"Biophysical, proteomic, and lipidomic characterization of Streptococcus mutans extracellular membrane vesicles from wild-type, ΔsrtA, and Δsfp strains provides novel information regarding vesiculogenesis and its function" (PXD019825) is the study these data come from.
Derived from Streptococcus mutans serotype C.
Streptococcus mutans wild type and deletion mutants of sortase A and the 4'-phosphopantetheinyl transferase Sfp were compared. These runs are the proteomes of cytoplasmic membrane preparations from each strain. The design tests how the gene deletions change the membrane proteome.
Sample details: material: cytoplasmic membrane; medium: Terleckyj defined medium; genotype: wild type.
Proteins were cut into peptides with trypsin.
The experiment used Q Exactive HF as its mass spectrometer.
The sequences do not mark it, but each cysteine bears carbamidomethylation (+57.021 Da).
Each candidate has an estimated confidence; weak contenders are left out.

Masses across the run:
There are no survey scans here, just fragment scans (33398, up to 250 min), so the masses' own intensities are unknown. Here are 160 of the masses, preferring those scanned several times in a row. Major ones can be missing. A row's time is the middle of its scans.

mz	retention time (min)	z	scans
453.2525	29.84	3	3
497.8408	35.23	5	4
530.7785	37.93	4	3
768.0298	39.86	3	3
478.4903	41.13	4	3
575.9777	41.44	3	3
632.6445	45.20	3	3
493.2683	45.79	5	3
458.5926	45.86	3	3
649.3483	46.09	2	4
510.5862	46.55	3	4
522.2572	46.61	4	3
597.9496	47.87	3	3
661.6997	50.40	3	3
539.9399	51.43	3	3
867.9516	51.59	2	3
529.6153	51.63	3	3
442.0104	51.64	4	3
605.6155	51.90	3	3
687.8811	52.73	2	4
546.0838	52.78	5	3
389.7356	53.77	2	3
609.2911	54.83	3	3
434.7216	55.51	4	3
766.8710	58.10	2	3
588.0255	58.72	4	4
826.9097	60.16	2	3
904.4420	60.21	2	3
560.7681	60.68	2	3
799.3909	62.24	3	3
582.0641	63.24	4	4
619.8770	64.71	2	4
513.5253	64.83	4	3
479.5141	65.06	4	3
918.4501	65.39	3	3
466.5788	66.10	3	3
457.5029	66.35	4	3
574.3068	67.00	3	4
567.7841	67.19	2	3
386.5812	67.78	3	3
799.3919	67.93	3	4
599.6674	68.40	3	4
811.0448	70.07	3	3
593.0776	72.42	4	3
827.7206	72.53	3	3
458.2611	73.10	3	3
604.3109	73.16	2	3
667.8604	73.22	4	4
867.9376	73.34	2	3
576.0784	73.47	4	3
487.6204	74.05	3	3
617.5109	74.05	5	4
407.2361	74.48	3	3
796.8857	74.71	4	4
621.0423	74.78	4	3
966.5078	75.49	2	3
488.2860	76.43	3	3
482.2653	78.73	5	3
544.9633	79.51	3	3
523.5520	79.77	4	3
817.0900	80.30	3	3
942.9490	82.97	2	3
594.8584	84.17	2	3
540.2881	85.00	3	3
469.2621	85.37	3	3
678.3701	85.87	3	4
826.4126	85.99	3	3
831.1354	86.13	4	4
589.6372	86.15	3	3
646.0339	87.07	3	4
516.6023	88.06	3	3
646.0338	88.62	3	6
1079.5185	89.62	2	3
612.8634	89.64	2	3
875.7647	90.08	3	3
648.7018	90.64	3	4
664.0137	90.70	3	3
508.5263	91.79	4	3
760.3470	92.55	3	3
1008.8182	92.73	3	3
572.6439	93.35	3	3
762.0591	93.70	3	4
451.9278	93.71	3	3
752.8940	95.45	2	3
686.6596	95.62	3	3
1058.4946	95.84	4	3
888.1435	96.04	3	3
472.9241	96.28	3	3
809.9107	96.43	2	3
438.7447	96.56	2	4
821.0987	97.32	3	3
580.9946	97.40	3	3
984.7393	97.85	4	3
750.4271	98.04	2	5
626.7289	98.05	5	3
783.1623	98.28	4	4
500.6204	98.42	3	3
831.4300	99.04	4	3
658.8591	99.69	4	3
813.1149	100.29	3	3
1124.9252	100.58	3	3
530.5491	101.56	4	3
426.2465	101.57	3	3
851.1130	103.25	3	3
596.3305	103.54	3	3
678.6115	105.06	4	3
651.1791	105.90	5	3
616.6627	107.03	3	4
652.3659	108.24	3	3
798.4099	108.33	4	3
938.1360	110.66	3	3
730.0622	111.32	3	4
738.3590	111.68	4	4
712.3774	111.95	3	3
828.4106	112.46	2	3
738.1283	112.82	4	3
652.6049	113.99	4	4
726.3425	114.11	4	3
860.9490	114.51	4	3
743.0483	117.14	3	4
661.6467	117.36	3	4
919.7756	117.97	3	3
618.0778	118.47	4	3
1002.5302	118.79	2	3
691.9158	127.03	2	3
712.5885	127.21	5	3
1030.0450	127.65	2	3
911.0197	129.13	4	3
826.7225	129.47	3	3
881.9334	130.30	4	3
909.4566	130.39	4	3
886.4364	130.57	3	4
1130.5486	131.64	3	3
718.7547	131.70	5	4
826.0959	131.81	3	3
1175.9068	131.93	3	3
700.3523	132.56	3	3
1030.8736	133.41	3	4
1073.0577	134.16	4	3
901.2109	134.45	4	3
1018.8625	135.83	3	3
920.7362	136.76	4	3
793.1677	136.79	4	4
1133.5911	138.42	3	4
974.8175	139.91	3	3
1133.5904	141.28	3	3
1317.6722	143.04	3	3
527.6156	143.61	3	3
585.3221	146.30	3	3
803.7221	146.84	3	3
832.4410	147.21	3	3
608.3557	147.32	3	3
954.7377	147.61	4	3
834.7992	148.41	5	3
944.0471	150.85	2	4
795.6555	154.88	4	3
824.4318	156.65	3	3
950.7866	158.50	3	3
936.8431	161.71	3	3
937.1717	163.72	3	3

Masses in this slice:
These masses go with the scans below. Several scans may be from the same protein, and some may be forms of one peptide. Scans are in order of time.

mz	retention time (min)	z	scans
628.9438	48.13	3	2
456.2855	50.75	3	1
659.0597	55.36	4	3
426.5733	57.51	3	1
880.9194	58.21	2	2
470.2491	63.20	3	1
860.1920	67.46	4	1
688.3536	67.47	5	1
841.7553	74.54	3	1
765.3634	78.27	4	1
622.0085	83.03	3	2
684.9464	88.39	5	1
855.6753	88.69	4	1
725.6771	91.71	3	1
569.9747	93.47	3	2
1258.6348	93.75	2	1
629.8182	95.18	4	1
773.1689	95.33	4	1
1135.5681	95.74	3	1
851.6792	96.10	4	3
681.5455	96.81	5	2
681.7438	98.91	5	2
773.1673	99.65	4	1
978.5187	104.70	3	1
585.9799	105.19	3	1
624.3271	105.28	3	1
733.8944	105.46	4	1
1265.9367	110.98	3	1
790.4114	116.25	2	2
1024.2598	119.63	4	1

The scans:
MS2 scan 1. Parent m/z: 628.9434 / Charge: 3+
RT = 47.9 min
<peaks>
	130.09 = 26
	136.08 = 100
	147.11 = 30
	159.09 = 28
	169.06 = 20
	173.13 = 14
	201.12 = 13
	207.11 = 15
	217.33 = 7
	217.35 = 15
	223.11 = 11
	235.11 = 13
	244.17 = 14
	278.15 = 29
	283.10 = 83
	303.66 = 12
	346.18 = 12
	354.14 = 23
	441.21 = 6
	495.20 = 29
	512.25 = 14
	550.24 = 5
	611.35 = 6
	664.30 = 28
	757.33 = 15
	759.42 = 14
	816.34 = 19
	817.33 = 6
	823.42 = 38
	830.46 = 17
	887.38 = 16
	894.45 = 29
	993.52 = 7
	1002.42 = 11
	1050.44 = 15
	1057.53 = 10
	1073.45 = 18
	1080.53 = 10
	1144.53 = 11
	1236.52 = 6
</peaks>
Putative peptide: EGNAWIDRSDNDAYMK
Reliability: fairly high, 90%
Annotation: 130.09: y1-NH3 | 136.08: imm. Y | 147.11: y1 | 159.09: imm. W | 169.06: b2-H2O | 207.11: internal AY-CO | 235.11: internal AY | 278.15: y2 | 283.10: b3-H2O | 354.14: b4-H2O | 441.21: y3 | 512.25: y4 | 550.24: y9^2+ | 664.30: y11^2+ | 757.33: y12^2+

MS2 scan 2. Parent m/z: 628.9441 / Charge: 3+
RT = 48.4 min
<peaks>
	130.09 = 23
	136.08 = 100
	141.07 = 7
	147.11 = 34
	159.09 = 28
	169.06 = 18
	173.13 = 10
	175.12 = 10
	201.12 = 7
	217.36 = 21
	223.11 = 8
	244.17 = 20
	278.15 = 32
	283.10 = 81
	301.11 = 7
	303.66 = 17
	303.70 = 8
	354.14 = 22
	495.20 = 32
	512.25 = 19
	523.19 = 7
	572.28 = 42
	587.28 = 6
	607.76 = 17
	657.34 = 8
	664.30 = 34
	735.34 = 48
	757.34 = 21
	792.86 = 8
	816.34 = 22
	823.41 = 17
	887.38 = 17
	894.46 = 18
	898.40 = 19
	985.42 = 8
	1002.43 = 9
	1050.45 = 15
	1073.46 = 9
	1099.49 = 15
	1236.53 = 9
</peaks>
The same precursor as scan 1. Recurring here: scan 1's y1, y2, y4, y11^2+ and y12^2+.
Putative peptide: EGNAWIDRSDNDAYMK
Reliability: high, 99%
Annotation: 130.09: y1-NH3 | 136.08: imm. Y | 147.11: y1 | 159.09: imm. W | 169.06: b2-H2O | 278.15: y2 | 283.10: b3-H2O | 301.11: b3 | 354.14: b4-H2O | 512.25: y4 | 607.76: y10^2+ | 664.30: y11^2+ | 757.34: y12^2+ | 792.86: y13^2+ | 1099.49: y9

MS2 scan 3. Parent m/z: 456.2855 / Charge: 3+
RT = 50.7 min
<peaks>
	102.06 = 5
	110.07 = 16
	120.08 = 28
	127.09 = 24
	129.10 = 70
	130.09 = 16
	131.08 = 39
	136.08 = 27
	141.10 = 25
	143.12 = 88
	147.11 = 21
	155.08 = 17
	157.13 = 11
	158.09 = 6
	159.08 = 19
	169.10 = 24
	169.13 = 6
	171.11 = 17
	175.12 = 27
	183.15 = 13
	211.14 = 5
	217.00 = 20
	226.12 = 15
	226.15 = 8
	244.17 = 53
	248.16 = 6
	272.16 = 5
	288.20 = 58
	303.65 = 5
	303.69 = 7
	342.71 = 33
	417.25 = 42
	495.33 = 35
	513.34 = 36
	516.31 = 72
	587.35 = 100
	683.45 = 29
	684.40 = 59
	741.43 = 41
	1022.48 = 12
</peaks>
Putative peptide: unidentified

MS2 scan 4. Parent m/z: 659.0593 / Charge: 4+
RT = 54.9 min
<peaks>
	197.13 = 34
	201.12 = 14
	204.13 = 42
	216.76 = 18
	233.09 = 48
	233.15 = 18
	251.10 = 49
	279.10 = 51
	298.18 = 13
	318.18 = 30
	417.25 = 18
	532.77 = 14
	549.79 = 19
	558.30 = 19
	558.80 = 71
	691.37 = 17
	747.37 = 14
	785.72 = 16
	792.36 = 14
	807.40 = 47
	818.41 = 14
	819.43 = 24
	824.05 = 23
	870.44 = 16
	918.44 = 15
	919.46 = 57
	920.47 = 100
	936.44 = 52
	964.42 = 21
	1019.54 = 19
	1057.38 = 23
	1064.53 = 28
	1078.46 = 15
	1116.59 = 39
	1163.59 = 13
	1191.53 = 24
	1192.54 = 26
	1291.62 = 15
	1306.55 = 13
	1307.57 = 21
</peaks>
Putative peptide: YDSTQGRFDGNVEVKEGGFEVNGK selected as M+1
Reliability: very low, 35%
Alternative assignments: YDSTQGRFDGN[Deamidated]VEVKEGGFEVNGK, very low, 30%; YDSTQ[Deamidated]GRFDGNVEVKEGGFEVNGK, very low, 15%
Annotation for the leading candidate: 204.13: y2 | 251.10: a2 | 279.10: b2 | 318.18: y3 | 417.25: y4 | 532.77: y10^2+ | 807.40: y8 | 918.44: y9-H2O | 936.44: y9 | 1064.53: y10

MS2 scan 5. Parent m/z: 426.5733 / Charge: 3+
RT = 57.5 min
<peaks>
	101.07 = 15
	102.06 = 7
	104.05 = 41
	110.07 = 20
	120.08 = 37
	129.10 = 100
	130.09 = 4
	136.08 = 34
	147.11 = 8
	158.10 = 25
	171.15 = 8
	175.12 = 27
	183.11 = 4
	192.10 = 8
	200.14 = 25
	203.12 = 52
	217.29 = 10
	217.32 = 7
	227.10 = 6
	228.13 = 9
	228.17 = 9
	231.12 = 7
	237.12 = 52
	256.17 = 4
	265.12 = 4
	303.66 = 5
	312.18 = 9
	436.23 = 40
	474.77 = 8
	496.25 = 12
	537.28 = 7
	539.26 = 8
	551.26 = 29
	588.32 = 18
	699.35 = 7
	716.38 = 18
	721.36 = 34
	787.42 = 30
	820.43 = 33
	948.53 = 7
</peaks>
Putative peptide: MVVKVGIN[Deamidated]GFGR
Reliability: high, 99%
Annotation: 104.05: imm. M | 120.08: imm. F | 175.12: y1 | 203.12: a2 | 228.17: internal VK | 231.12: b2 | 312.18: b3-H2O | 436.23: y4 | 474.77: y9^2+ | 551.26: y5 | 721.36: y7 | 820.43: y8 | 948.53: y9

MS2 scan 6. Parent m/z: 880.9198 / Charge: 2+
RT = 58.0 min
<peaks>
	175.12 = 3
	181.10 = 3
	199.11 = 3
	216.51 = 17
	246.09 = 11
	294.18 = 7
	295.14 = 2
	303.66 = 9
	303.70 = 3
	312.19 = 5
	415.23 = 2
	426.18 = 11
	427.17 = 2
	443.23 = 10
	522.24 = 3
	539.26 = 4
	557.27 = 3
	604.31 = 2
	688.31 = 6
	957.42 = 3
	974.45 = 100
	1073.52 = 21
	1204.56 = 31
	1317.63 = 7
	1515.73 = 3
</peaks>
Putative peptide: MNPTIMVPGSEATQER
Reliability: fairly high, 90%
Annotation: 175.12: y1 | 181.10: internal PT-H2O | 199.11: internal PT | 246.09: b2 | 294.18: internal PTI-H2O | 312.19: internal PTI | 426.18: b4-H2O | 427.17: b4-NH3 | 443.23: internal PTIM | 539.26: b5-H2O | 557.27: b5 | 604.31: y5 | 688.31: b6 | 957.42: y9-NH3 | 974.45: y9 | 1073.52: y10 | 1204.56: y11

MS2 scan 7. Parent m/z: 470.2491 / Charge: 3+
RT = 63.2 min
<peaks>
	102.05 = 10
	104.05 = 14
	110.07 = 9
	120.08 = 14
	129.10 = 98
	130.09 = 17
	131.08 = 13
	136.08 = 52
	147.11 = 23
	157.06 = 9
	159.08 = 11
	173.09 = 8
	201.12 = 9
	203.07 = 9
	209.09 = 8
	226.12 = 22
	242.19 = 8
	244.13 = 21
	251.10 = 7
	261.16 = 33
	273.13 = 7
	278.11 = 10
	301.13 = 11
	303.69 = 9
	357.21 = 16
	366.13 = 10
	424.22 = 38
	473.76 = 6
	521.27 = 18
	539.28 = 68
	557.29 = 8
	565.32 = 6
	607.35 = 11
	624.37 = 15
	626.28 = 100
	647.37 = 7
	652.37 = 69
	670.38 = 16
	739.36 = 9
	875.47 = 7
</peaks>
Putative peptide: EALKDLISDYNK
Reliability: high, 99%
Annotation: 102.05: a1 | 129.10: y1-H2O | 130.09: y1-NH3 | 131.08: y2^2+ | 136.08: imm. Y | 147.11: y1 | 173.09: a2 | 201.12: internal IS | 203.07: internal SD | 242.19: internal LK | 244.13: y2-NH3 | 261.16: y2 | 278.11: internal YN | 357.21: internal LKD | 366.13: internal SDY | 424.22: y3 | 539.28: b5-H2O | 557.29: b5 | 626.28: y5 | 652.37: b6-H2O | 670.38: b6 | 739.36: y6

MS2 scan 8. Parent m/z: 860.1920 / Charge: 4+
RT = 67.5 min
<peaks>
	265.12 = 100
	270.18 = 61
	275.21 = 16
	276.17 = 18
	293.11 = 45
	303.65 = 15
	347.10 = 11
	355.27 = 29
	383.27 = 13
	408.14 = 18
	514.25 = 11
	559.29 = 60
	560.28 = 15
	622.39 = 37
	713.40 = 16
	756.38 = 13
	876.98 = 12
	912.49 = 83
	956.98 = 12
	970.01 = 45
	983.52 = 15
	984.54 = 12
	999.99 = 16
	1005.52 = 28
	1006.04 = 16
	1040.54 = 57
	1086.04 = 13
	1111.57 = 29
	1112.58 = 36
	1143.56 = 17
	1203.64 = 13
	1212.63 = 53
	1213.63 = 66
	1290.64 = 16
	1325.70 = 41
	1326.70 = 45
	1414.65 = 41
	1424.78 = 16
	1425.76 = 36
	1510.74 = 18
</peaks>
Putative peptide: IVGIVKPQEGTTSESSSAGVGYSHDLTDYLAKK
Reliability: fairly high, 90%
Annotation: 270.18: b3 | 275.21: y2 | 355.27: a4 | 383.27: b4 | 622.39: y5 | 999.99: y19^2+ | 1203.64: y10 | 1414.65: y27^2+ | 1510.74: y13
Probably co-isolated: YEDCADADLVVITAGAPQKPGETR (3+), giving 276.17: y2 | 293.11: b2 | 408.14: b3 | 559.29: y5 | 912.49: y8 | 1040.54: y10 | 1212.63: y12 | 1424.78: y14

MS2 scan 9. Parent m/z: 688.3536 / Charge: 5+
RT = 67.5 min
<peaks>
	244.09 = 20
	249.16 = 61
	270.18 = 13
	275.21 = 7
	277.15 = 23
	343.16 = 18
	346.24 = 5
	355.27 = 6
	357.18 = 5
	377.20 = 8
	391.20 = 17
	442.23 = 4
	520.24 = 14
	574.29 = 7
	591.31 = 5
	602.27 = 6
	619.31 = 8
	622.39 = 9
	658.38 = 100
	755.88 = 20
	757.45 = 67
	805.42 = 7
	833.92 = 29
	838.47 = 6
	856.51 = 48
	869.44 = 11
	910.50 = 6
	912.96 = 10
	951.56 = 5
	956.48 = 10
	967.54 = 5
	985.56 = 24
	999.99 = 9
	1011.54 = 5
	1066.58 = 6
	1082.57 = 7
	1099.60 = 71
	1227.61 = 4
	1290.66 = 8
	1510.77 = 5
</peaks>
The same neutral mass as scan 8, in a different charge state and at about the same time. Recurring here: scan 8's b3, y2, y5 and y19^2+.
Putative peptide: IVGIVKPQEGTTSESSSAGVGYSHDLTDYLAKK
Reliability: fairly high, 90%
Annotation: 270.18: b3 | 275.21: y2 | 346.24: y3 | 622.39: y5 | 755.88: y13^2+ | 805.42: y14^2+ | 833.92: y15^2+ | 838.47: y7 | 869.44: y16^2+ | 912.96: y17^2+ | 951.56: y8 | 956.48: y18^2+ | 999.99: y19^2+ | 1066.58: y9 | 1290.66: y11 | 1510.77: y13
Probably co-isolated: YLNEVVPALTEK (2+), giving 277.15: b2 | 377.20: y3 | 391.20: b3 | 520.24: b4 | 619.31: b5 | 658.38: y6 | 757.45: y7 | 856.51: y8 | 985.56: y9 | 1099.60: y10

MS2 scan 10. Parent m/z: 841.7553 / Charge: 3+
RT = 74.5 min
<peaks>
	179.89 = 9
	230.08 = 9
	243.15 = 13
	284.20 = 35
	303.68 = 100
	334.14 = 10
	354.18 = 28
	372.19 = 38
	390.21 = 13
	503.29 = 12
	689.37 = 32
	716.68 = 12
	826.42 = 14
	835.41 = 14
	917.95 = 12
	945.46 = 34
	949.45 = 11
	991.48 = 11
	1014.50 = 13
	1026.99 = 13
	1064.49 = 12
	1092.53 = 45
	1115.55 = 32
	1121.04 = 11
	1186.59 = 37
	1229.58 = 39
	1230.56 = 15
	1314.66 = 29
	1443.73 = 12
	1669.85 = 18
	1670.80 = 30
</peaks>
Putative peptide: IGIIDNNNPETIHFYASSFKDK
Reliability: fairly high, 90%
Annotation: 284.20: b3 | 826.42: y14-H2O^2+ | 835.41: y14^2+ | 945.46: y8 | 949.45: y16^2+ | 1092.53: y9 | 1229.58: y10 | 1443.73: y12 | 1669.85: y14

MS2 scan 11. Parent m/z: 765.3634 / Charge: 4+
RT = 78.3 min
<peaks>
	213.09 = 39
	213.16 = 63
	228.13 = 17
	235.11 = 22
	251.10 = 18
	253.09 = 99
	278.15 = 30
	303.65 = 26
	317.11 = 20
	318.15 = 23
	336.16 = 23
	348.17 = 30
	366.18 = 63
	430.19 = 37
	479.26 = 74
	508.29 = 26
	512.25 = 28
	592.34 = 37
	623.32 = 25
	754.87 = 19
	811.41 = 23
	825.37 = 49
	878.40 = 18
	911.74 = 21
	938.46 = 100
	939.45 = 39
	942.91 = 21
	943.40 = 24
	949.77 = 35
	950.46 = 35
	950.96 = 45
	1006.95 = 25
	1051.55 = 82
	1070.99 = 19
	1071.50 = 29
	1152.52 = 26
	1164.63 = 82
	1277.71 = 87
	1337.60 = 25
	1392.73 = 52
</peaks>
Putative peptide: LVINSDLYQKEGNAWIDRSDNDAYMK
Reliability: fairly high, 90%
Annotation: 213.16: b2 | 278.15: y2 | 512.25: y4 | 878.40: y15^2+ | 911.74: y23^3+ | 942.91: y16^2+ | 1006.95: y17^2+ | 1070.99: y18^2+ | 1152.52: y19^2+
Probably co-isolated: HDILILSDDIYGR (2+), giving 253.09: b2 | 366.18: b3 | 479.26: b4 | 508.29: y4 | 592.34: b5 | 623.32: y5 | 825.37: y7 | 938.46: y8 | 1051.55: y9 | 1164.63: y10 | 1277.71: y11 | 1392.73: y12

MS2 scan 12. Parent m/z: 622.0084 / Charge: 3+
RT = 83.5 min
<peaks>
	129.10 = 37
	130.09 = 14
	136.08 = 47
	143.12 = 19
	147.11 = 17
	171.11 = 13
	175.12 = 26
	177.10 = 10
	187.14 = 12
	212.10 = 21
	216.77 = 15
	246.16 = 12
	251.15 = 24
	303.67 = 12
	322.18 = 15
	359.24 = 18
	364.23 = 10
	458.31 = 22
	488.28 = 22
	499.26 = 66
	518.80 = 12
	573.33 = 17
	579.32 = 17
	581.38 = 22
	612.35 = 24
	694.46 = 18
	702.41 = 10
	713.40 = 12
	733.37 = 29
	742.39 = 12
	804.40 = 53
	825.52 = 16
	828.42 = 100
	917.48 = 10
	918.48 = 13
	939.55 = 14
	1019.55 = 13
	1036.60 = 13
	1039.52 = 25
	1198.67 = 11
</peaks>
Putative peptide: RINDLTDPNMLAHLLK
Reliability: high, 99%
Annotation: 129.10: y1-H2O | 130.09: y1-NH3 | 147.11: y1 | 187.14: y3^2+ | 212.10: internal PN | 251.15: internal HL | 364.23: internal HLL | 499.26: b4 | 518.80: y9^2+ | 581.38: y5 | 612.35: b5 | 694.46: y6 | 713.40: b6 | 825.52: y7 | 828.42: b7 | 939.55: y8 | 1036.60: y9 | 1039.52: b9

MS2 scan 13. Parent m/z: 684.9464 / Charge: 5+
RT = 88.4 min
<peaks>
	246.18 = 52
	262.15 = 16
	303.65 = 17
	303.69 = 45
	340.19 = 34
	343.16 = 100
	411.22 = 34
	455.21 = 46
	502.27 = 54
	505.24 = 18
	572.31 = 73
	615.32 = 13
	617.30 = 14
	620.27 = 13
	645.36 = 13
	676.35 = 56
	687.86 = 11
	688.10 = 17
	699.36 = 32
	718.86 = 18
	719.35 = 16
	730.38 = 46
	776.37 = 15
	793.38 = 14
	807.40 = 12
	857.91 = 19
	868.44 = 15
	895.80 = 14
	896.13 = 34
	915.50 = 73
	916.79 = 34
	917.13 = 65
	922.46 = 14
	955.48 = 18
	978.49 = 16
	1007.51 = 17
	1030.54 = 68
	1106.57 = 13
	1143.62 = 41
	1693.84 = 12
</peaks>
Putative peptide: INDLTDPNM[Oxidation]LAHLLKYDSTQGRFDGNVEVK selected as M+1
Reliability: fairly high, 85%
Annotation: 246.18: y2 | 343.16: b3 | 645.36: y6 | 718.86: y13^2+ | 776.37: y14^2+ | 857.91: y15^2+ | 916.79: y24^3+ | 917.13: y24^3+ iso1 | 978.49: y17^2+

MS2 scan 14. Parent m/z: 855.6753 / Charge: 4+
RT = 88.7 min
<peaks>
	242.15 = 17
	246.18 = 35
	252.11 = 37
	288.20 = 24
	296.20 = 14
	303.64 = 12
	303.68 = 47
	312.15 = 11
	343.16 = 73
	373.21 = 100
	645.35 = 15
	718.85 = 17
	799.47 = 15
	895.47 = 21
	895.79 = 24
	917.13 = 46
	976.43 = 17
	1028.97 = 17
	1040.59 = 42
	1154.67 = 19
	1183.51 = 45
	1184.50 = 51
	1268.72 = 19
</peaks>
Putative peptide: INDLTDPNM[Oxidation]LAHLLKYDSTQGRFDGNVEVK
Reliability: low, 60%
Annotation: 246.18: y2 | 343.16: b3 | 645.35: y6 | 718.85: y13^2+

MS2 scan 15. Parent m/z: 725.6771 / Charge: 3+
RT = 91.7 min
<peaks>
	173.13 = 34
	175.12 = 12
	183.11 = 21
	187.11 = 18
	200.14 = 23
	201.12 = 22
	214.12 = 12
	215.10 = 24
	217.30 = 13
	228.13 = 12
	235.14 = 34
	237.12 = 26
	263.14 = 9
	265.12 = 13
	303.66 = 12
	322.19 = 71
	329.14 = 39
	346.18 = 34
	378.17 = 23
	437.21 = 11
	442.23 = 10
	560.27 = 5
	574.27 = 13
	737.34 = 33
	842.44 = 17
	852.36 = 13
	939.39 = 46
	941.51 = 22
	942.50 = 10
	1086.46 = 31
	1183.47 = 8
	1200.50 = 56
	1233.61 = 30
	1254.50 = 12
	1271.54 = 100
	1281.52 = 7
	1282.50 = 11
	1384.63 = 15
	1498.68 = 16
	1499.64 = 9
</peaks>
Putative peptide: VTYVDVNIANFSDYHDFR
Reliability: high, 99%
Annotation: 173.13: a2 | 175.12: y1 | 183.11: b2-H2O | 187.11: internal VD-CO | 200.14: internal NI-CO | 201.12: b2 | 214.12: internal VN | 215.10: internal VD | 228.13: internal NI | 235.14: internal YV-CO | 237.12: internal TY-CO | 263.14: internal YV | 265.12: internal TY | 322.19: y2 | 329.14: internal DVN | 346.18: b3-H2O | 378.17: internal YVD | 437.21: y3 | 442.23: internal DVNI | 560.27: b5-H2O | 574.27: y4 | 737.34: y5 | 852.36: y6 | 939.39: y7 | 1086.46: y8 | 1183.47: y9-NH3 | 1200.50: y9 | 1254.50: y10-NH3 | 1271.54: y10 | 1384.63: y11 | 1498.68: y12

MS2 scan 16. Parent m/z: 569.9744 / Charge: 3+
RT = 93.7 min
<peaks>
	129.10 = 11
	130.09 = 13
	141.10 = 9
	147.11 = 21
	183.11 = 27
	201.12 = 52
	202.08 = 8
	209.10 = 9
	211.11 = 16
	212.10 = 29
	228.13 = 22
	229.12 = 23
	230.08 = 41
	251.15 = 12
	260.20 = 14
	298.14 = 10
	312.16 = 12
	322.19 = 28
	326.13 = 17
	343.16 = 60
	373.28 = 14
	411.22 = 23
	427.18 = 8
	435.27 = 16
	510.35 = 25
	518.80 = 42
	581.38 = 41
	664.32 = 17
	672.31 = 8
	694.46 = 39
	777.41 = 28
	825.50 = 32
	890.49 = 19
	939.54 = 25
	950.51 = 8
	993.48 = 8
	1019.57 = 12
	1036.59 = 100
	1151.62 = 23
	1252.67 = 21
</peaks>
Relative to scan 12, the neutral mass is about 156.10 Da lighter. Shared peaks include that scan's y1, y5, y6, y7, y8, y9 and y9^2+. Moved by the same mass: scan 12's b4 to 343.16 (b3 here), b7 to 672.31 (b6 here).
Putative peptide: INDLTDPNMLAHLLK
Reliability: high, 99%
Annotation: 129.10: y1-H2O | 130.09: y1-NH3 | 147.11: y1 | 201.12: internal DL-CO | 202.08: internal ND-CO | 209.10: internal AH | 211.11: b2-NH3 | 212.10: internal PN | 228.13: b2 | 229.12: internal DL | 230.08: internal ND | 251.15: internal HL | 260.20: y2 | 322.19: internal LAH | 326.13: b3-NH3 | 343.16: b3 | 373.28: y3 | 435.27: internal LAHL | 518.80: y9^2+ | 581.38: y5 | 664.32: internal PNMLAH | 672.31: b6 | 694.46: y6 | 825.50: y7 | 939.54: y8 | 1019.57: y9-NH3 | 1036.59: y9 | 1151.62: y10 | 1252.67: y11

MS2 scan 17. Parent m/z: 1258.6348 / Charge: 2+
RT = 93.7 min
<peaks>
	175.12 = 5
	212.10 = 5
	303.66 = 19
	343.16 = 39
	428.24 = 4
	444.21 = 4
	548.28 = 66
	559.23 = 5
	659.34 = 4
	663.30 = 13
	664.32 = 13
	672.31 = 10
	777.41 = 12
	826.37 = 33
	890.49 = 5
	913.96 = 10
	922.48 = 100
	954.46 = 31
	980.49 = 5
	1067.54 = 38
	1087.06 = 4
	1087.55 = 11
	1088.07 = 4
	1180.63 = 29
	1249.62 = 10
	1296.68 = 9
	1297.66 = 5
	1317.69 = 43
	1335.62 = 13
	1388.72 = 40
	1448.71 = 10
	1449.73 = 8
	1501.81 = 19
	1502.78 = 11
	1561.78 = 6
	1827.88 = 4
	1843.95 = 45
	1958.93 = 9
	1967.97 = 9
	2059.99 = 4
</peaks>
Putative peptide: INDLTDPNMLAHLLKYDSTQGR selected as M+1
Reliability: high, 99%
Annotation: 175.12: y1 | 212.10: internal PN | 343.16: b3 | 444.21: internal NDLT | 548.28: y5 | 659.34: y11^2+ | 663.30: y6 | 664.32: internal PNMLAH | 672.31: b6 | 826.37: y7 | 913.96: y16-NH3^2+ | 922.48: y16^2+ | 954.46: y8 | 1067.54: y9 | 1087.06: y19^2+ | 1180.63: y10 | 1249.62: p-NH3^2+ | 1317.69: y11 | 1335.62: b12 | 1388.72: y12 | 1448.71: b13 | 1501.81: y13 | 1561.78: b14 | 1843.95: y16 | 1967.97: b17 | 2059.99: y18

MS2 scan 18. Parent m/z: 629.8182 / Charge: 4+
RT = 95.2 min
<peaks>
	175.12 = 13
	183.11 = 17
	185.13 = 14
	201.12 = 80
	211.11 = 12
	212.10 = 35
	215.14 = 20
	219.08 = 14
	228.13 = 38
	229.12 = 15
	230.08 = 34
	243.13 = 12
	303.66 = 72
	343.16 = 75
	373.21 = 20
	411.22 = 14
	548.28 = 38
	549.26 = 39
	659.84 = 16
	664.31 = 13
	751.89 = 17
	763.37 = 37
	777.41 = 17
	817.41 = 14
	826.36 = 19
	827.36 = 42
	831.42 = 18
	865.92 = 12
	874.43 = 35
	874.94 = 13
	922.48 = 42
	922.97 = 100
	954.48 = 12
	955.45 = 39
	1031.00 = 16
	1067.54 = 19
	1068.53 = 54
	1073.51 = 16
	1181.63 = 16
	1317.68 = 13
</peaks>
Relative to scan 16, this peptide measures about 808.34 Da heavier. The peaks in common include that scan's b2 and b3. Shifted by that mass, divided by the ion's charge: that scan's y1 to 955.45 (y8 here), y2 to 1068.53 (y9 here), y3 to 1181.63 (y10 here), y9^2+ to 922.97 (y16^2+ here).
Putative peptide: INDLTDPNMLAHLLKYDSTQ[Deamidated]GR
Reliability: fairly high, 90%
Annotation: 175.12: y1 | 185.13: internal LA | 201.12: internal DL-CO | 211.11: b2-NH3 | 212.10: internal PN | 215.14: internal LT | 228.13: b2 | 229.12: internal DL | 230.08: internal ND | 343.16: b3 | 549.26: y5 | 659.84: y11^2+ | 751.89: y13^2+ | 817.41: y14^2+ | 827.36: y7 | 865.92: y15-NH3^2+ | 874.43: y15^2+ | 922.97: y16^2+ | 955.45: y8 | 1031.00: y18^2+ | 1068.53: y9 | 1181.63: y10

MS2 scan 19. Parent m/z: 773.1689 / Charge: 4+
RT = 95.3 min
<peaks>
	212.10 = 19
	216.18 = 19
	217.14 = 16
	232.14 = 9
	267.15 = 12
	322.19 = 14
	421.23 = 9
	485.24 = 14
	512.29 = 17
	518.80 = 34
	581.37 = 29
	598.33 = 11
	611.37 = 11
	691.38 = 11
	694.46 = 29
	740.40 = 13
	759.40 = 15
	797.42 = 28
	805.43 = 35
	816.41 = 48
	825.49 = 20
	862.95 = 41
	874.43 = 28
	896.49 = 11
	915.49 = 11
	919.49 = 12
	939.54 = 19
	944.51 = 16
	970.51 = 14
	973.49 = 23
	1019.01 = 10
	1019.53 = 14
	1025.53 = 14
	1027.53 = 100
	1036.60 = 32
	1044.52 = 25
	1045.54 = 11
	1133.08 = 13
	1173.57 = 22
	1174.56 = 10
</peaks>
Against scan 12, the neutral mass is about 1225.64 Da heavier. Recurring here: scan 12's y5, y6, y8, y9 and y9^2+.
Putative peptide: RIQNVEGVEVTRIN[Deamidated]DLTDPNMLAHLLK
Reliability: fairly high, 95%
Annotation: 212.10: internal PN | 322.19: internal LAH | 512.29: b4 | 518.80: y9^2+ | 581.37: y5 | 611.37: b5 | 691.38: b12^2+ | 694.46: y6 | 740.40: b6 | 797.42: b7 | 805.43: b14^2+ | 825.49: y7 | 862.95: b15^2+ | 896.49: b8 | 919.49: b16^2+ | 939.54: y8 | 1019.01: b18-NH3^2+ | 1025.53: b9 | 1027.53: b18^2+ | 1036.60: y9 | 1133.08: b20^2+

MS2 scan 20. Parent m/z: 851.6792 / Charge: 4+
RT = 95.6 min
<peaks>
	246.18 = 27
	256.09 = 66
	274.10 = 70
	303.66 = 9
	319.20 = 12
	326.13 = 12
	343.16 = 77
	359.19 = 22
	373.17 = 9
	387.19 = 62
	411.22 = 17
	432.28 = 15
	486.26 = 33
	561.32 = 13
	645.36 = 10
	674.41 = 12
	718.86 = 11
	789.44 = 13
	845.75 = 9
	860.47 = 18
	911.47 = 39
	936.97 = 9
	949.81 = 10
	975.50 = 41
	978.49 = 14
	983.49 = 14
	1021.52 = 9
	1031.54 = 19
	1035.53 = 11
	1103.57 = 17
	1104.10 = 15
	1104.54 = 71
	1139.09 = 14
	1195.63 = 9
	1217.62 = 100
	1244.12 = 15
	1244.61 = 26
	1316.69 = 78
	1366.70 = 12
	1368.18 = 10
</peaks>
Relative to scan 18, the neutral mass is about 887.44 Da heavier. Recurring here: that scan's b3. Shifted by that mass, divided by the ion's charge: scan 18's y11^2+ to 1103.57 (y19^2+ here), y13^2+ to 1195.63 (y21^2+ here), y16^2+ to 1366.70 (y24^2+ here).
Putative peptide: INDLTDPNMLAHLLKYDSTQGRFDGNVEVK
Reliability: fairly high, 90%
Annotation: 246.18: y2 | 326.13: b3-NH3 | 343.16: b3 | 645.36: y6 | 718.86: y13^2+ | 911.47: y24^3+ | 949.81: y25^3+ | 975.50: b17-H2O^2+ | 978.49: y17^2+ | 983.49: y26^3+ | 1103.57: y19^2+ | 1139.09: y20^2+ | 1195.63: y21^2+ | 1366.70: y24^2+

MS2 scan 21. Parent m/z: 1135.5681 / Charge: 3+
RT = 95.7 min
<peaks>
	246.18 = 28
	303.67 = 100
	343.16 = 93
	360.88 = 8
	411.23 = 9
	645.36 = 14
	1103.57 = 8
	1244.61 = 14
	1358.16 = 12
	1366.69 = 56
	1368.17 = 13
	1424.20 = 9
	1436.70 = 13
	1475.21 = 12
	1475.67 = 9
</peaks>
Putative peptide: INDLTDPNMLAHLLKYDSTQGRFDGNVEVK selected as M+1
Reliability: low, 60%
Annotation: 246.18: y2 | 343.16: b3 | 645.36: y6 | 1103.57: y19^2+ | 1358.16: y24-NH3^2+ | 1366.69: y24^2+ | 1424.20: y25^2+ | 1436.70: y13

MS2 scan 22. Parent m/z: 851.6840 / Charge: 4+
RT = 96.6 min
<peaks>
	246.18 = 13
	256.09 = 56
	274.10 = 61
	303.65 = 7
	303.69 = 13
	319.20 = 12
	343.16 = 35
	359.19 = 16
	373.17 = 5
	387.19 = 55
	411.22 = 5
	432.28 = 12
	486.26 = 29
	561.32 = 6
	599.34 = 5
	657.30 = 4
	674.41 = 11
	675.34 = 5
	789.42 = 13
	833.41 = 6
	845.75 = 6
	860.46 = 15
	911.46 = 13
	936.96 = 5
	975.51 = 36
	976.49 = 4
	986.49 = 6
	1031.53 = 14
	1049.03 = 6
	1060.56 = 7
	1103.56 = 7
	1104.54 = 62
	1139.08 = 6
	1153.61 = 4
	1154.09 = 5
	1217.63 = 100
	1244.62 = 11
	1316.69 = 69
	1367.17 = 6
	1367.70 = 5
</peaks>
The same precursor as scan 20. The peaks in common include scan 20's b3, y2, y19^2+, y20^2+ and y24^3+.
Putative peptide: INDLTDPNMLAHLLKYDSTQGRFDGNVEVK
Reliability: low, 60%
Annotation: 246.18: y2 | 343.16: b3 | 675.34: y12^2+ | 911.46: y24^3+ | 1103.56: y19^2+ | 1139.08: y20^2+

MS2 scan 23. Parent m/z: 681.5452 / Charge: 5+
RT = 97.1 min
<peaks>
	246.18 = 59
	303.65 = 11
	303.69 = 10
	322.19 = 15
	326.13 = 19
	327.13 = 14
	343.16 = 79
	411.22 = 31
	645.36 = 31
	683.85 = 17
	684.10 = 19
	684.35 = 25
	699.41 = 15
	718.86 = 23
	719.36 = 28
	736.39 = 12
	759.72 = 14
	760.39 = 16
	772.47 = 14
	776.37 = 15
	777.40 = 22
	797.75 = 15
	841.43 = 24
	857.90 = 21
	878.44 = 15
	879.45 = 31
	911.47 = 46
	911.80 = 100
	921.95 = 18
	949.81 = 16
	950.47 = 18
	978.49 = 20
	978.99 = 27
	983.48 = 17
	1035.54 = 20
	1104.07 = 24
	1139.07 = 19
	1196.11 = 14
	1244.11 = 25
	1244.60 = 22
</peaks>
Same neutral mass as scan 20, at another charge. Shared peaks include that scan's y2, y6, y13^2+, y17^2+, y20^2+, y24^3+, y25^3+ and y26^3+.
Putative peptide: INDLTDPNMLAHLLKYDSTQGRFDGNVEVK
Reliability: fairly high, 90%
Annotation: 246.18: y2 | 322.19: internal LAH | 326.13: b3-NH3 | 343.16: b3 | 645.36: y6 | 718.86: y13^2+ | 719.36: b19^3+ | 759.72: y20^3+ | 760.39: y7 | 776.37: y14^2+ | 857.90: y15^2+ | 911.47: y24^3+ | 911.80: y24^3+ iso1 | 921.95: y16^2+ | 949.81: y25^3+ | 978.49: y17^2+ | 978.99: y17^2+ iso1 | 983.48: y26^3+ | 1139.07: y20^2+

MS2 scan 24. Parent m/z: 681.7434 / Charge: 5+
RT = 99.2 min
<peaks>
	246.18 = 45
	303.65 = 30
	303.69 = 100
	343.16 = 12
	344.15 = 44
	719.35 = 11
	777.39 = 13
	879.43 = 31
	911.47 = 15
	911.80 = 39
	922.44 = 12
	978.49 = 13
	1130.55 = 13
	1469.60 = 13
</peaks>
Putative peptide: INDLTDPNMLAHLLKYDSTQGRFDGN[Deamidated]VEVK
Reliability: very low, 25%
Alternative assignments: INDLTDPNMLAHLLKYDSTQGRFDGNVEVK selected as M+1, very low, 15%; INDLTDPNMLAHLLKYDSTQ[Deamidated]GRFDGNVEVK, very low, 10%
Annotation for the leading candidate: 246.18: y2 | 343.16: b3 | 344.15: internal N[Deamidated]VE | 719.35: y13^2+ | 879.43: y23^3+ | 911.80: y24^3+ | 922.44: y16^2+ | 1130.55: y20-H2O^2+

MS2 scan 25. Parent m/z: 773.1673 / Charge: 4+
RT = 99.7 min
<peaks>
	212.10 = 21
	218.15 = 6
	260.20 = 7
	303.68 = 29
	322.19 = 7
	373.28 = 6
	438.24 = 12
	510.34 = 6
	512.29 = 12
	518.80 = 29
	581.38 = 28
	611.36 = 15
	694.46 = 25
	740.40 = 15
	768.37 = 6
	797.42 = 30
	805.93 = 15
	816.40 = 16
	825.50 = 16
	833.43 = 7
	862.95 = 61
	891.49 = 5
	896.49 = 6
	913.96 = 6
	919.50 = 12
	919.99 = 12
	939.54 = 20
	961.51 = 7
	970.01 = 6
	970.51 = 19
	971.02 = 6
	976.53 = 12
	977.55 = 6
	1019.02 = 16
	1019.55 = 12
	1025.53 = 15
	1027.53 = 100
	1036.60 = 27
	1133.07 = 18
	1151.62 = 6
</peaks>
The same precursor as scan 19, but 4 min later. Recurring here: that scan's b18^2+, b20^2+, y5, y6, y7, y8, y9 and y9^2+.
Putative peptide: RIQNVEGVEVTRIN[Deamidated]DLTDPNMLAHLLK
Reliability: fairly high, 90%
Annotation: 212.10: internal PN | 260.20: y2 | 322.19: internal LAH | 373.28: y3 | 510.34: y4 | 512.29: b4 | 518.80: y9^2+ | 581.38: y5 | 611.36: b5 | 694.46: y6 | 740.40: b6 | 797.42: b7 | 825.50: y7 | 862.95: b15^2+ | 896.49: b8 | 919.50: b16^2+ | 939.54: y8 | 961.51: b17-NH3^2+ | 970.01: b17^2+ | 1019.02: b18-NH3^2+ | 1025.53: b9 | 1027.53: b18^2+ | 1036.60: y9 | 1133.07: b20^2+ | 1151.62: y10

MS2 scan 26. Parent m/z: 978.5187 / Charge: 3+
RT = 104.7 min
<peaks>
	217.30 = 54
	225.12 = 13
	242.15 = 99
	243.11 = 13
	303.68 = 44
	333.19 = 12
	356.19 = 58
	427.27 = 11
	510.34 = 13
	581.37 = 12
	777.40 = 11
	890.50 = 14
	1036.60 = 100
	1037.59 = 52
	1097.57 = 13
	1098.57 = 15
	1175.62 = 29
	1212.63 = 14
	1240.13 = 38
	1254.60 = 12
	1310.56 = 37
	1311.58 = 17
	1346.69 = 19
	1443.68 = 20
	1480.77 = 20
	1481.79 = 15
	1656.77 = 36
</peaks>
Against scan 25, this peptide measures about 156.11 Da lighter. Recurring here: scan 25's y4, y5 and y9. Shifted by that mass: that scan's b4 to 356.19 (b3 here).
Putative peptide: IQNVEGVEVTRIN[Deamidated]DLTDPNMLAHLLK
Reliability: medium, 65%
Alternative assignments: IQNVEGVEVTRINDLTDPN[Deamidated]MLAHLLK, very low, 10%; IQNVEGVEVTR[Deamidated]INDLTDPNMLAHLLK, very low, 5%
Annotation for the leading candidate: 225.12: b2-NH3 | 242.15: b2 | 243.11: internal QN | 356.19: b3 | 510.34: y4 | 581.37: y5 | 1036.60: y9 | 1097.57: y19^2+ | 1175.62: y21^2+ | 1240.13: y22^2+ | 1346.69: y24^2+ | 1480.77: y13

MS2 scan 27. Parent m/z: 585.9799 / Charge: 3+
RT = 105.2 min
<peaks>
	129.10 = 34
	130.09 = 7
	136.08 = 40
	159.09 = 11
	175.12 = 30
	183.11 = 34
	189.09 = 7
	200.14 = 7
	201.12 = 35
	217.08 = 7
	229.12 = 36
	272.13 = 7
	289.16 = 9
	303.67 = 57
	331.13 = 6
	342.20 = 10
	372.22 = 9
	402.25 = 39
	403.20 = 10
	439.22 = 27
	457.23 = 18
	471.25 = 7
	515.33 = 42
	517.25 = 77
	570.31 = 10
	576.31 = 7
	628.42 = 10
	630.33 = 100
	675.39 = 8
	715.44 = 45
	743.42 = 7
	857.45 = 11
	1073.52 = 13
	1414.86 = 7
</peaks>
Putative peptide: EVLDLISENILNNNR
Reliability: high, 99%
Annotation: 175.12: y1 | 189.09: internal SE-CO | 201.12: a2 | 217.08: internal SE | 229.12: b2 | 272.13: y2-NH3 | 289.16: y2 | 342.20: b3 | 403.20: y3 | 439.22: b4-H2O | 457.23: b4 | 517.25: y4 | 570.31: b5 | 630.33: y5 | 743.42: y6 | 857.45: y7 | 1073.52: y9

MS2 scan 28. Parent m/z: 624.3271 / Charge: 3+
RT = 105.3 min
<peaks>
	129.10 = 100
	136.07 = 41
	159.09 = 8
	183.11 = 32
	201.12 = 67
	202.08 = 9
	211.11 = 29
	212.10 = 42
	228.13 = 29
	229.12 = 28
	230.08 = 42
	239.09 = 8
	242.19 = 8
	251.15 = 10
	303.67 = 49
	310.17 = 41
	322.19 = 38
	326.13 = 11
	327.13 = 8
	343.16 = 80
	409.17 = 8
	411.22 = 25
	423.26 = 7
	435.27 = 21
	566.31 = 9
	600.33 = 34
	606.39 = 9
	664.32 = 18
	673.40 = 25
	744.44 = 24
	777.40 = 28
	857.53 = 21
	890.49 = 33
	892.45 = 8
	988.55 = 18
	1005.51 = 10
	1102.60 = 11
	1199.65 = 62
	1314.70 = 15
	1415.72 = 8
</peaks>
Against scan 16, the neutral mass is about 163.06 Da heavier. The peaks in common include that scan's b2 and b3. Moved by the same mass: that scan's y1 to 310.17 (y2 here), y2 to 423.26 (y3 here), y5 to 744.44 (y6 here), y6 to 857.53 (y7 here), y7 to 988.55 (y8 here).
Putative peptide: INDLTDPNMLAHLLKY
Reliability: high, 99%
Annotation: 136.07: imm. Y | 201.12: internal DL-CO | 202.08: internal ND-CO | 211.11: b2-NH3 | 212.10: internal PN | 228.13: b2 | 229.12: internal DL | 230.08: internal ND | 242.19: internal LK | 251.15: internal HL | 310.17: y2 | 322.19: internal LAH | 326.13: b3-NH3 | 327.13: internal DPN | 343.16: b3 | 423.26: y3 | 435.27: internal LAHL | 600.33: y10^2+ | 664.32: internal PNMLAH | 673.40: y5 | 744.44: y6 | 857.53: y7 | 988.55: y8 | 1102.60: y9 | 1199.65: y10 | 1314.70: y11 | 1415.72: y12

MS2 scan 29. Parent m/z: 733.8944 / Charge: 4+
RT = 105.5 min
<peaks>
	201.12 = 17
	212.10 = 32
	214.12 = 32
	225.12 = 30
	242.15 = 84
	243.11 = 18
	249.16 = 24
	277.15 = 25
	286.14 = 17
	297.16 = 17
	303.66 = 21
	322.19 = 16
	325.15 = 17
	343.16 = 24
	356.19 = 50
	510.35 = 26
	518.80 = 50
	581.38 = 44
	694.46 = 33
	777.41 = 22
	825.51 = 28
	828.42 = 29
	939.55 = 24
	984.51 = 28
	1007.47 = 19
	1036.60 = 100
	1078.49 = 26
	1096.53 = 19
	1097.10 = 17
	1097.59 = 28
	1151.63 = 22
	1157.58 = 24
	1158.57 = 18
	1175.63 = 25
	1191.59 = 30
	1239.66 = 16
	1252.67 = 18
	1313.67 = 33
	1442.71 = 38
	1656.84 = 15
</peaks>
Against scan 12, the neutral mass is about 1068.55 Da heavier. Recurring here: that scan's y5, y6, y7, y8, y9 and y9^2+.
Putative peptide: IQNVEGVEVTRINDLTDPNMLAHLLK
Reliability: fairly high, 90%
Annotation: 201.12: internal VT | 212.10: internal PN | 214.12: internal NV | 225.12: b2-NH3 | 242.15: b2 | 243.11: internal QN | 286.14: internal VEG | 322.19: internal LAH | 325.15: internal NVE-H2O | 343.16: internal NVE | 356.19: b3 | 518.80: y9^2+ | 581.38: y5 | 694.46: y6 | 825.51: y7 | 939.55: y8 | 1036.60: y9 | 1151.63: y10 | 1239.66: y22^2+ | 1252.67: y11

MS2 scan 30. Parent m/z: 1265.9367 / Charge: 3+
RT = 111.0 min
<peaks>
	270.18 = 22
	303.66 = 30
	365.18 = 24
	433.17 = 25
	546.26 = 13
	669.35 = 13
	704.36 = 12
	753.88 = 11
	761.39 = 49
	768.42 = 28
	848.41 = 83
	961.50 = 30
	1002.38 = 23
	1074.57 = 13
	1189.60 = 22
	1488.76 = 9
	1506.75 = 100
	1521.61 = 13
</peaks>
Putative peptide: no confident match

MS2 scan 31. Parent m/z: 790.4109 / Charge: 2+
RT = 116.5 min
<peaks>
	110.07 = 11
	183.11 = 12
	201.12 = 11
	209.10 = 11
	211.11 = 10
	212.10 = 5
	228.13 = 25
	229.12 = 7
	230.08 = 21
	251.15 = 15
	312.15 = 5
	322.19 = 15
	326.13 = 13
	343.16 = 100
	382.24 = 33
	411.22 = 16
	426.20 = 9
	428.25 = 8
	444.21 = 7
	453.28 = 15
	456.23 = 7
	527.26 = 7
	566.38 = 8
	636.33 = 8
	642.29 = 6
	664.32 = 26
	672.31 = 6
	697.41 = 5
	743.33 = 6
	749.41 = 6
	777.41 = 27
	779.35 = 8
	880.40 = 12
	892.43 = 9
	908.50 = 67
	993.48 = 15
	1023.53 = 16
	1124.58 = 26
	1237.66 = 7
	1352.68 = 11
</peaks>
Against scan 16, this peptide measures about 128.09 Da lighter. Recurring here: that scan's b2 and b3. Moved by the same mass: that scan's y5 to 453.28 (y4 here), y7 to 697.41 (y6 here), y9 to 908.50 (y8 here), y10 to 1023.53 (y9 here), y11 to 1124.58 (y10 here).
Putative peptide: INDLTDPNMLAHLL
Reliability: high, 99%
Annotation: 110.07: imm. H | 201.12: internal DL-CO | 209.10: internal AH | 211.11: b2-NH3 | 212.10: internal PN | 228.13: b2 | 229.12: internal DL | 230.08: internal ND | 251.15: internal HL | 322.19: internal LAH | 326.13: b3-NH3 | 343.16: b3 | 382.24: y3 | 444.21: internal NDLT | 453.28: y4 | 527.26: internal PNMLA | 664.32: internal PNMLAH | 697.41: y6 | 908.50: y8 | 1023.53: y9 | 1124.58: y10 | 1237.66: y11 | 1352.68: y12

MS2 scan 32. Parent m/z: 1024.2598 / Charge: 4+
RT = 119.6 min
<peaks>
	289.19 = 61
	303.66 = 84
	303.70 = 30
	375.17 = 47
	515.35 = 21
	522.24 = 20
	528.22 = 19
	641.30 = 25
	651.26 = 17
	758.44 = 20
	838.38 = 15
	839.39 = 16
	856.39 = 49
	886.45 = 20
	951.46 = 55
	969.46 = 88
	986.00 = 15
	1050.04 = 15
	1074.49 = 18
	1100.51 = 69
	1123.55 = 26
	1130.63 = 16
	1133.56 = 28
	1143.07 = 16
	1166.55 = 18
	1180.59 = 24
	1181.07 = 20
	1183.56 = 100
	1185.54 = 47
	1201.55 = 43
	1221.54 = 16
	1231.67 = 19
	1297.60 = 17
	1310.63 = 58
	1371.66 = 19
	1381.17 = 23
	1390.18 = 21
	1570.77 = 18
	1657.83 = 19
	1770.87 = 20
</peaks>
Putative peptide: ENFHLNTLMTIGTPYNFEVVNSSN[Deamidated]HTQMLQDLIAAK selected as M+2
Reliability: medium, 70%
Alternative assignments: ENFHLNTLMTIGTPYN[Deamidated]FEVVNSSNHTQMLQDLIAAK selected as M+2, very low, 10%; ENFHLNTLMTIGTPYNFEVVN[Deamidated]SSNHTQMLQDLIAAK selected as M+2, very low, 10%
Annotation for the leading candidate: 289.19: y3 | 375.17: internal PYN | 515.35: y5 | 528.22: b4 | 641.30: b5 | 758.44: y7 | 838.38: b7-H2O | 839.39: b7-H2O iso1 | 856.39: b7 | 886.45: y16^2+ | 951.46: b8-H2O | 969.46: b8 | 1050.04: y19^2+ | 1074.49: b28^3+ | 1100.51: b9 | 1123.55: y20^2+ | 1130.63: y10 | 1180.59: y21^2+ | 1183.56: b10-H2O | 1201.55: b10 | 1231.67: y11 | 1297.60: b11-NH3 | 1310.63: y23^2+ | 1371.66: b12 | 1381.17: y25-NH3^2+ | 1570.77: y14 | 1657.83: y15

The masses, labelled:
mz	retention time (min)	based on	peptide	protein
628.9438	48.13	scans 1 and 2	EGNAWIDRSDNDAYMK	ATP-binding cassette domain-containing protein (A0AAX1K491)
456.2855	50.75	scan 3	unknown	-
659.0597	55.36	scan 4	YDSTQGRFDGNVEVKEGGFEVNGK selected as M+1 (only a guess)	gapC, if the peptide is right
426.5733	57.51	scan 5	MVVKVGIN[Deamidated]GFGR	gapC
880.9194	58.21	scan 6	MNPTIMVPGSEATQER	Alpha/beta hydrolase (A0AAX1K294)
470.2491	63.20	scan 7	EALKDLISDYNK	ATP-binding cassette domain-containing protein (A0AAX1K491)
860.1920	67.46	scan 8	IVGIVKPQEGTTSESSSAGVGYSHDLTDYLAKK	ATP-binding cassette domain-containing protein (A0AAX1K491)
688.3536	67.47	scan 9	IVGIVKPQEGTTSESSSAGVGYSHDLTDYLAKK	ATP-binding cassette domain-containing protein (A0AAX1K491)
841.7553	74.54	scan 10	IGIIDNNNPETIHFYASSFKDK	ATP-binding cassette domain-containing protein (A0AAX1K491)
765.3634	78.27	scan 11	LVINSDLYQKEGNAWIDRSDNDAYMK	ATP-binding cassette domain-containing protein (A0AAX1K491)
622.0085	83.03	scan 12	RINDLTDPNMLAHLLK	gapC
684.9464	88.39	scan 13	INDLTDPNM[Oxidation]LAHLLKYDSTQGRFDGNVEVK selected as M+1	gapC
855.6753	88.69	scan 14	INDLTDPNM[Oxidation]LAHLLKYDSTQGRFDGNVEVK (uncertain)	gapC, if the peptide is right
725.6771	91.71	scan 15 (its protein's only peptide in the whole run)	VTYVDVNIANFSDYHDFR	acylphosphatase (Q8DSP9) (rests on one peptide)
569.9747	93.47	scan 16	INDLTDPNMLAHLLK	gapC
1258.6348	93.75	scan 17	INDLTDPNMLAHLLKYDSTQGR selected as M+1	gapC
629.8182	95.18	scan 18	INDLTDPNMLAHLLKYDSTQ[Deamidated]GR	gapC
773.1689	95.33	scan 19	RIQNVEGVEVTRIN[Deamidated]DLTDPNMLAHLLK	gapC
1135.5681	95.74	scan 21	INDLTDPNMLAHLLKYDSTQGRFDGNVEVK selected as M+1 (uncertain)	gapC, if the peptide is right
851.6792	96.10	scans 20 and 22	INDLTDPNMLAHLLKYDSTQGRFDGNVEVK	gapC
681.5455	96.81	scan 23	INDLTDPNMLAHLLKYDSTQGRFDGNVEVK	gapC
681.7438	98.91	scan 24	INDLTDPNMLAHLLKYDSTQGRFDGN[Deamidated]VEVK (only a guess)	gapC, if the peptide is right
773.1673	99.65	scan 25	RIQNVEGVEVTRIN[Deamidated]DLTDPNMLAHLLK	gapC
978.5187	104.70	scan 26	IQNVEGVEVTRIN[Deamidated]DLTDPNMLAHLLK (site uncertain)	gapC
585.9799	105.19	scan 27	EVLDLISENILNNNR	Alpha/beta hydrolase (A0AAX1K294)
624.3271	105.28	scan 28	INDLTDPNMLAHLLKY	gapC
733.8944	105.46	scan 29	IQNVEGVEVTRINDLTDPNMLAHLLK	gapC
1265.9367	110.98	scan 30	unknown	-
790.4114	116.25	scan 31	INDLTDPNMLAHLL	gapC
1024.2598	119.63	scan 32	ENFHLNTLMTIGTPYNFEVVNSSN[Deamidated]HTQMLQDLIAAK selected as M+2 (uncertain)	Alpha/beta hydrolase (A0AAX1K294)

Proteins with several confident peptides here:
- Scans 1, 2, 7, 8, 9, 10 and 11: 5 peptides of ATP-binding cassette domain-containing protein (IGS65_001580, A0AAX1K491). These scans cover residues 503-528, 539-571 and 645-678 of its 842 residues.
- Scans 5, 12, 13, 16, 17, 18, 19, 20, 23, 25, 26, 28, 29 and 31: 9 peptides of Glyceraldehyde-3-phosphate dehydrogenase (gapC, Q8DVV3). These scans cover residues 1-12 and 20-61 of its 337 residues. Scans 4, 14, 21, 22 and 24 may belong here too.
- Scans 6, 27 and 32: 3 peptides of Alpha/beta hydrolase (IGS65_008585, A0AAX1K294). These scans cover residues 43-58, 161-196 and 259-273 of its 282 residues.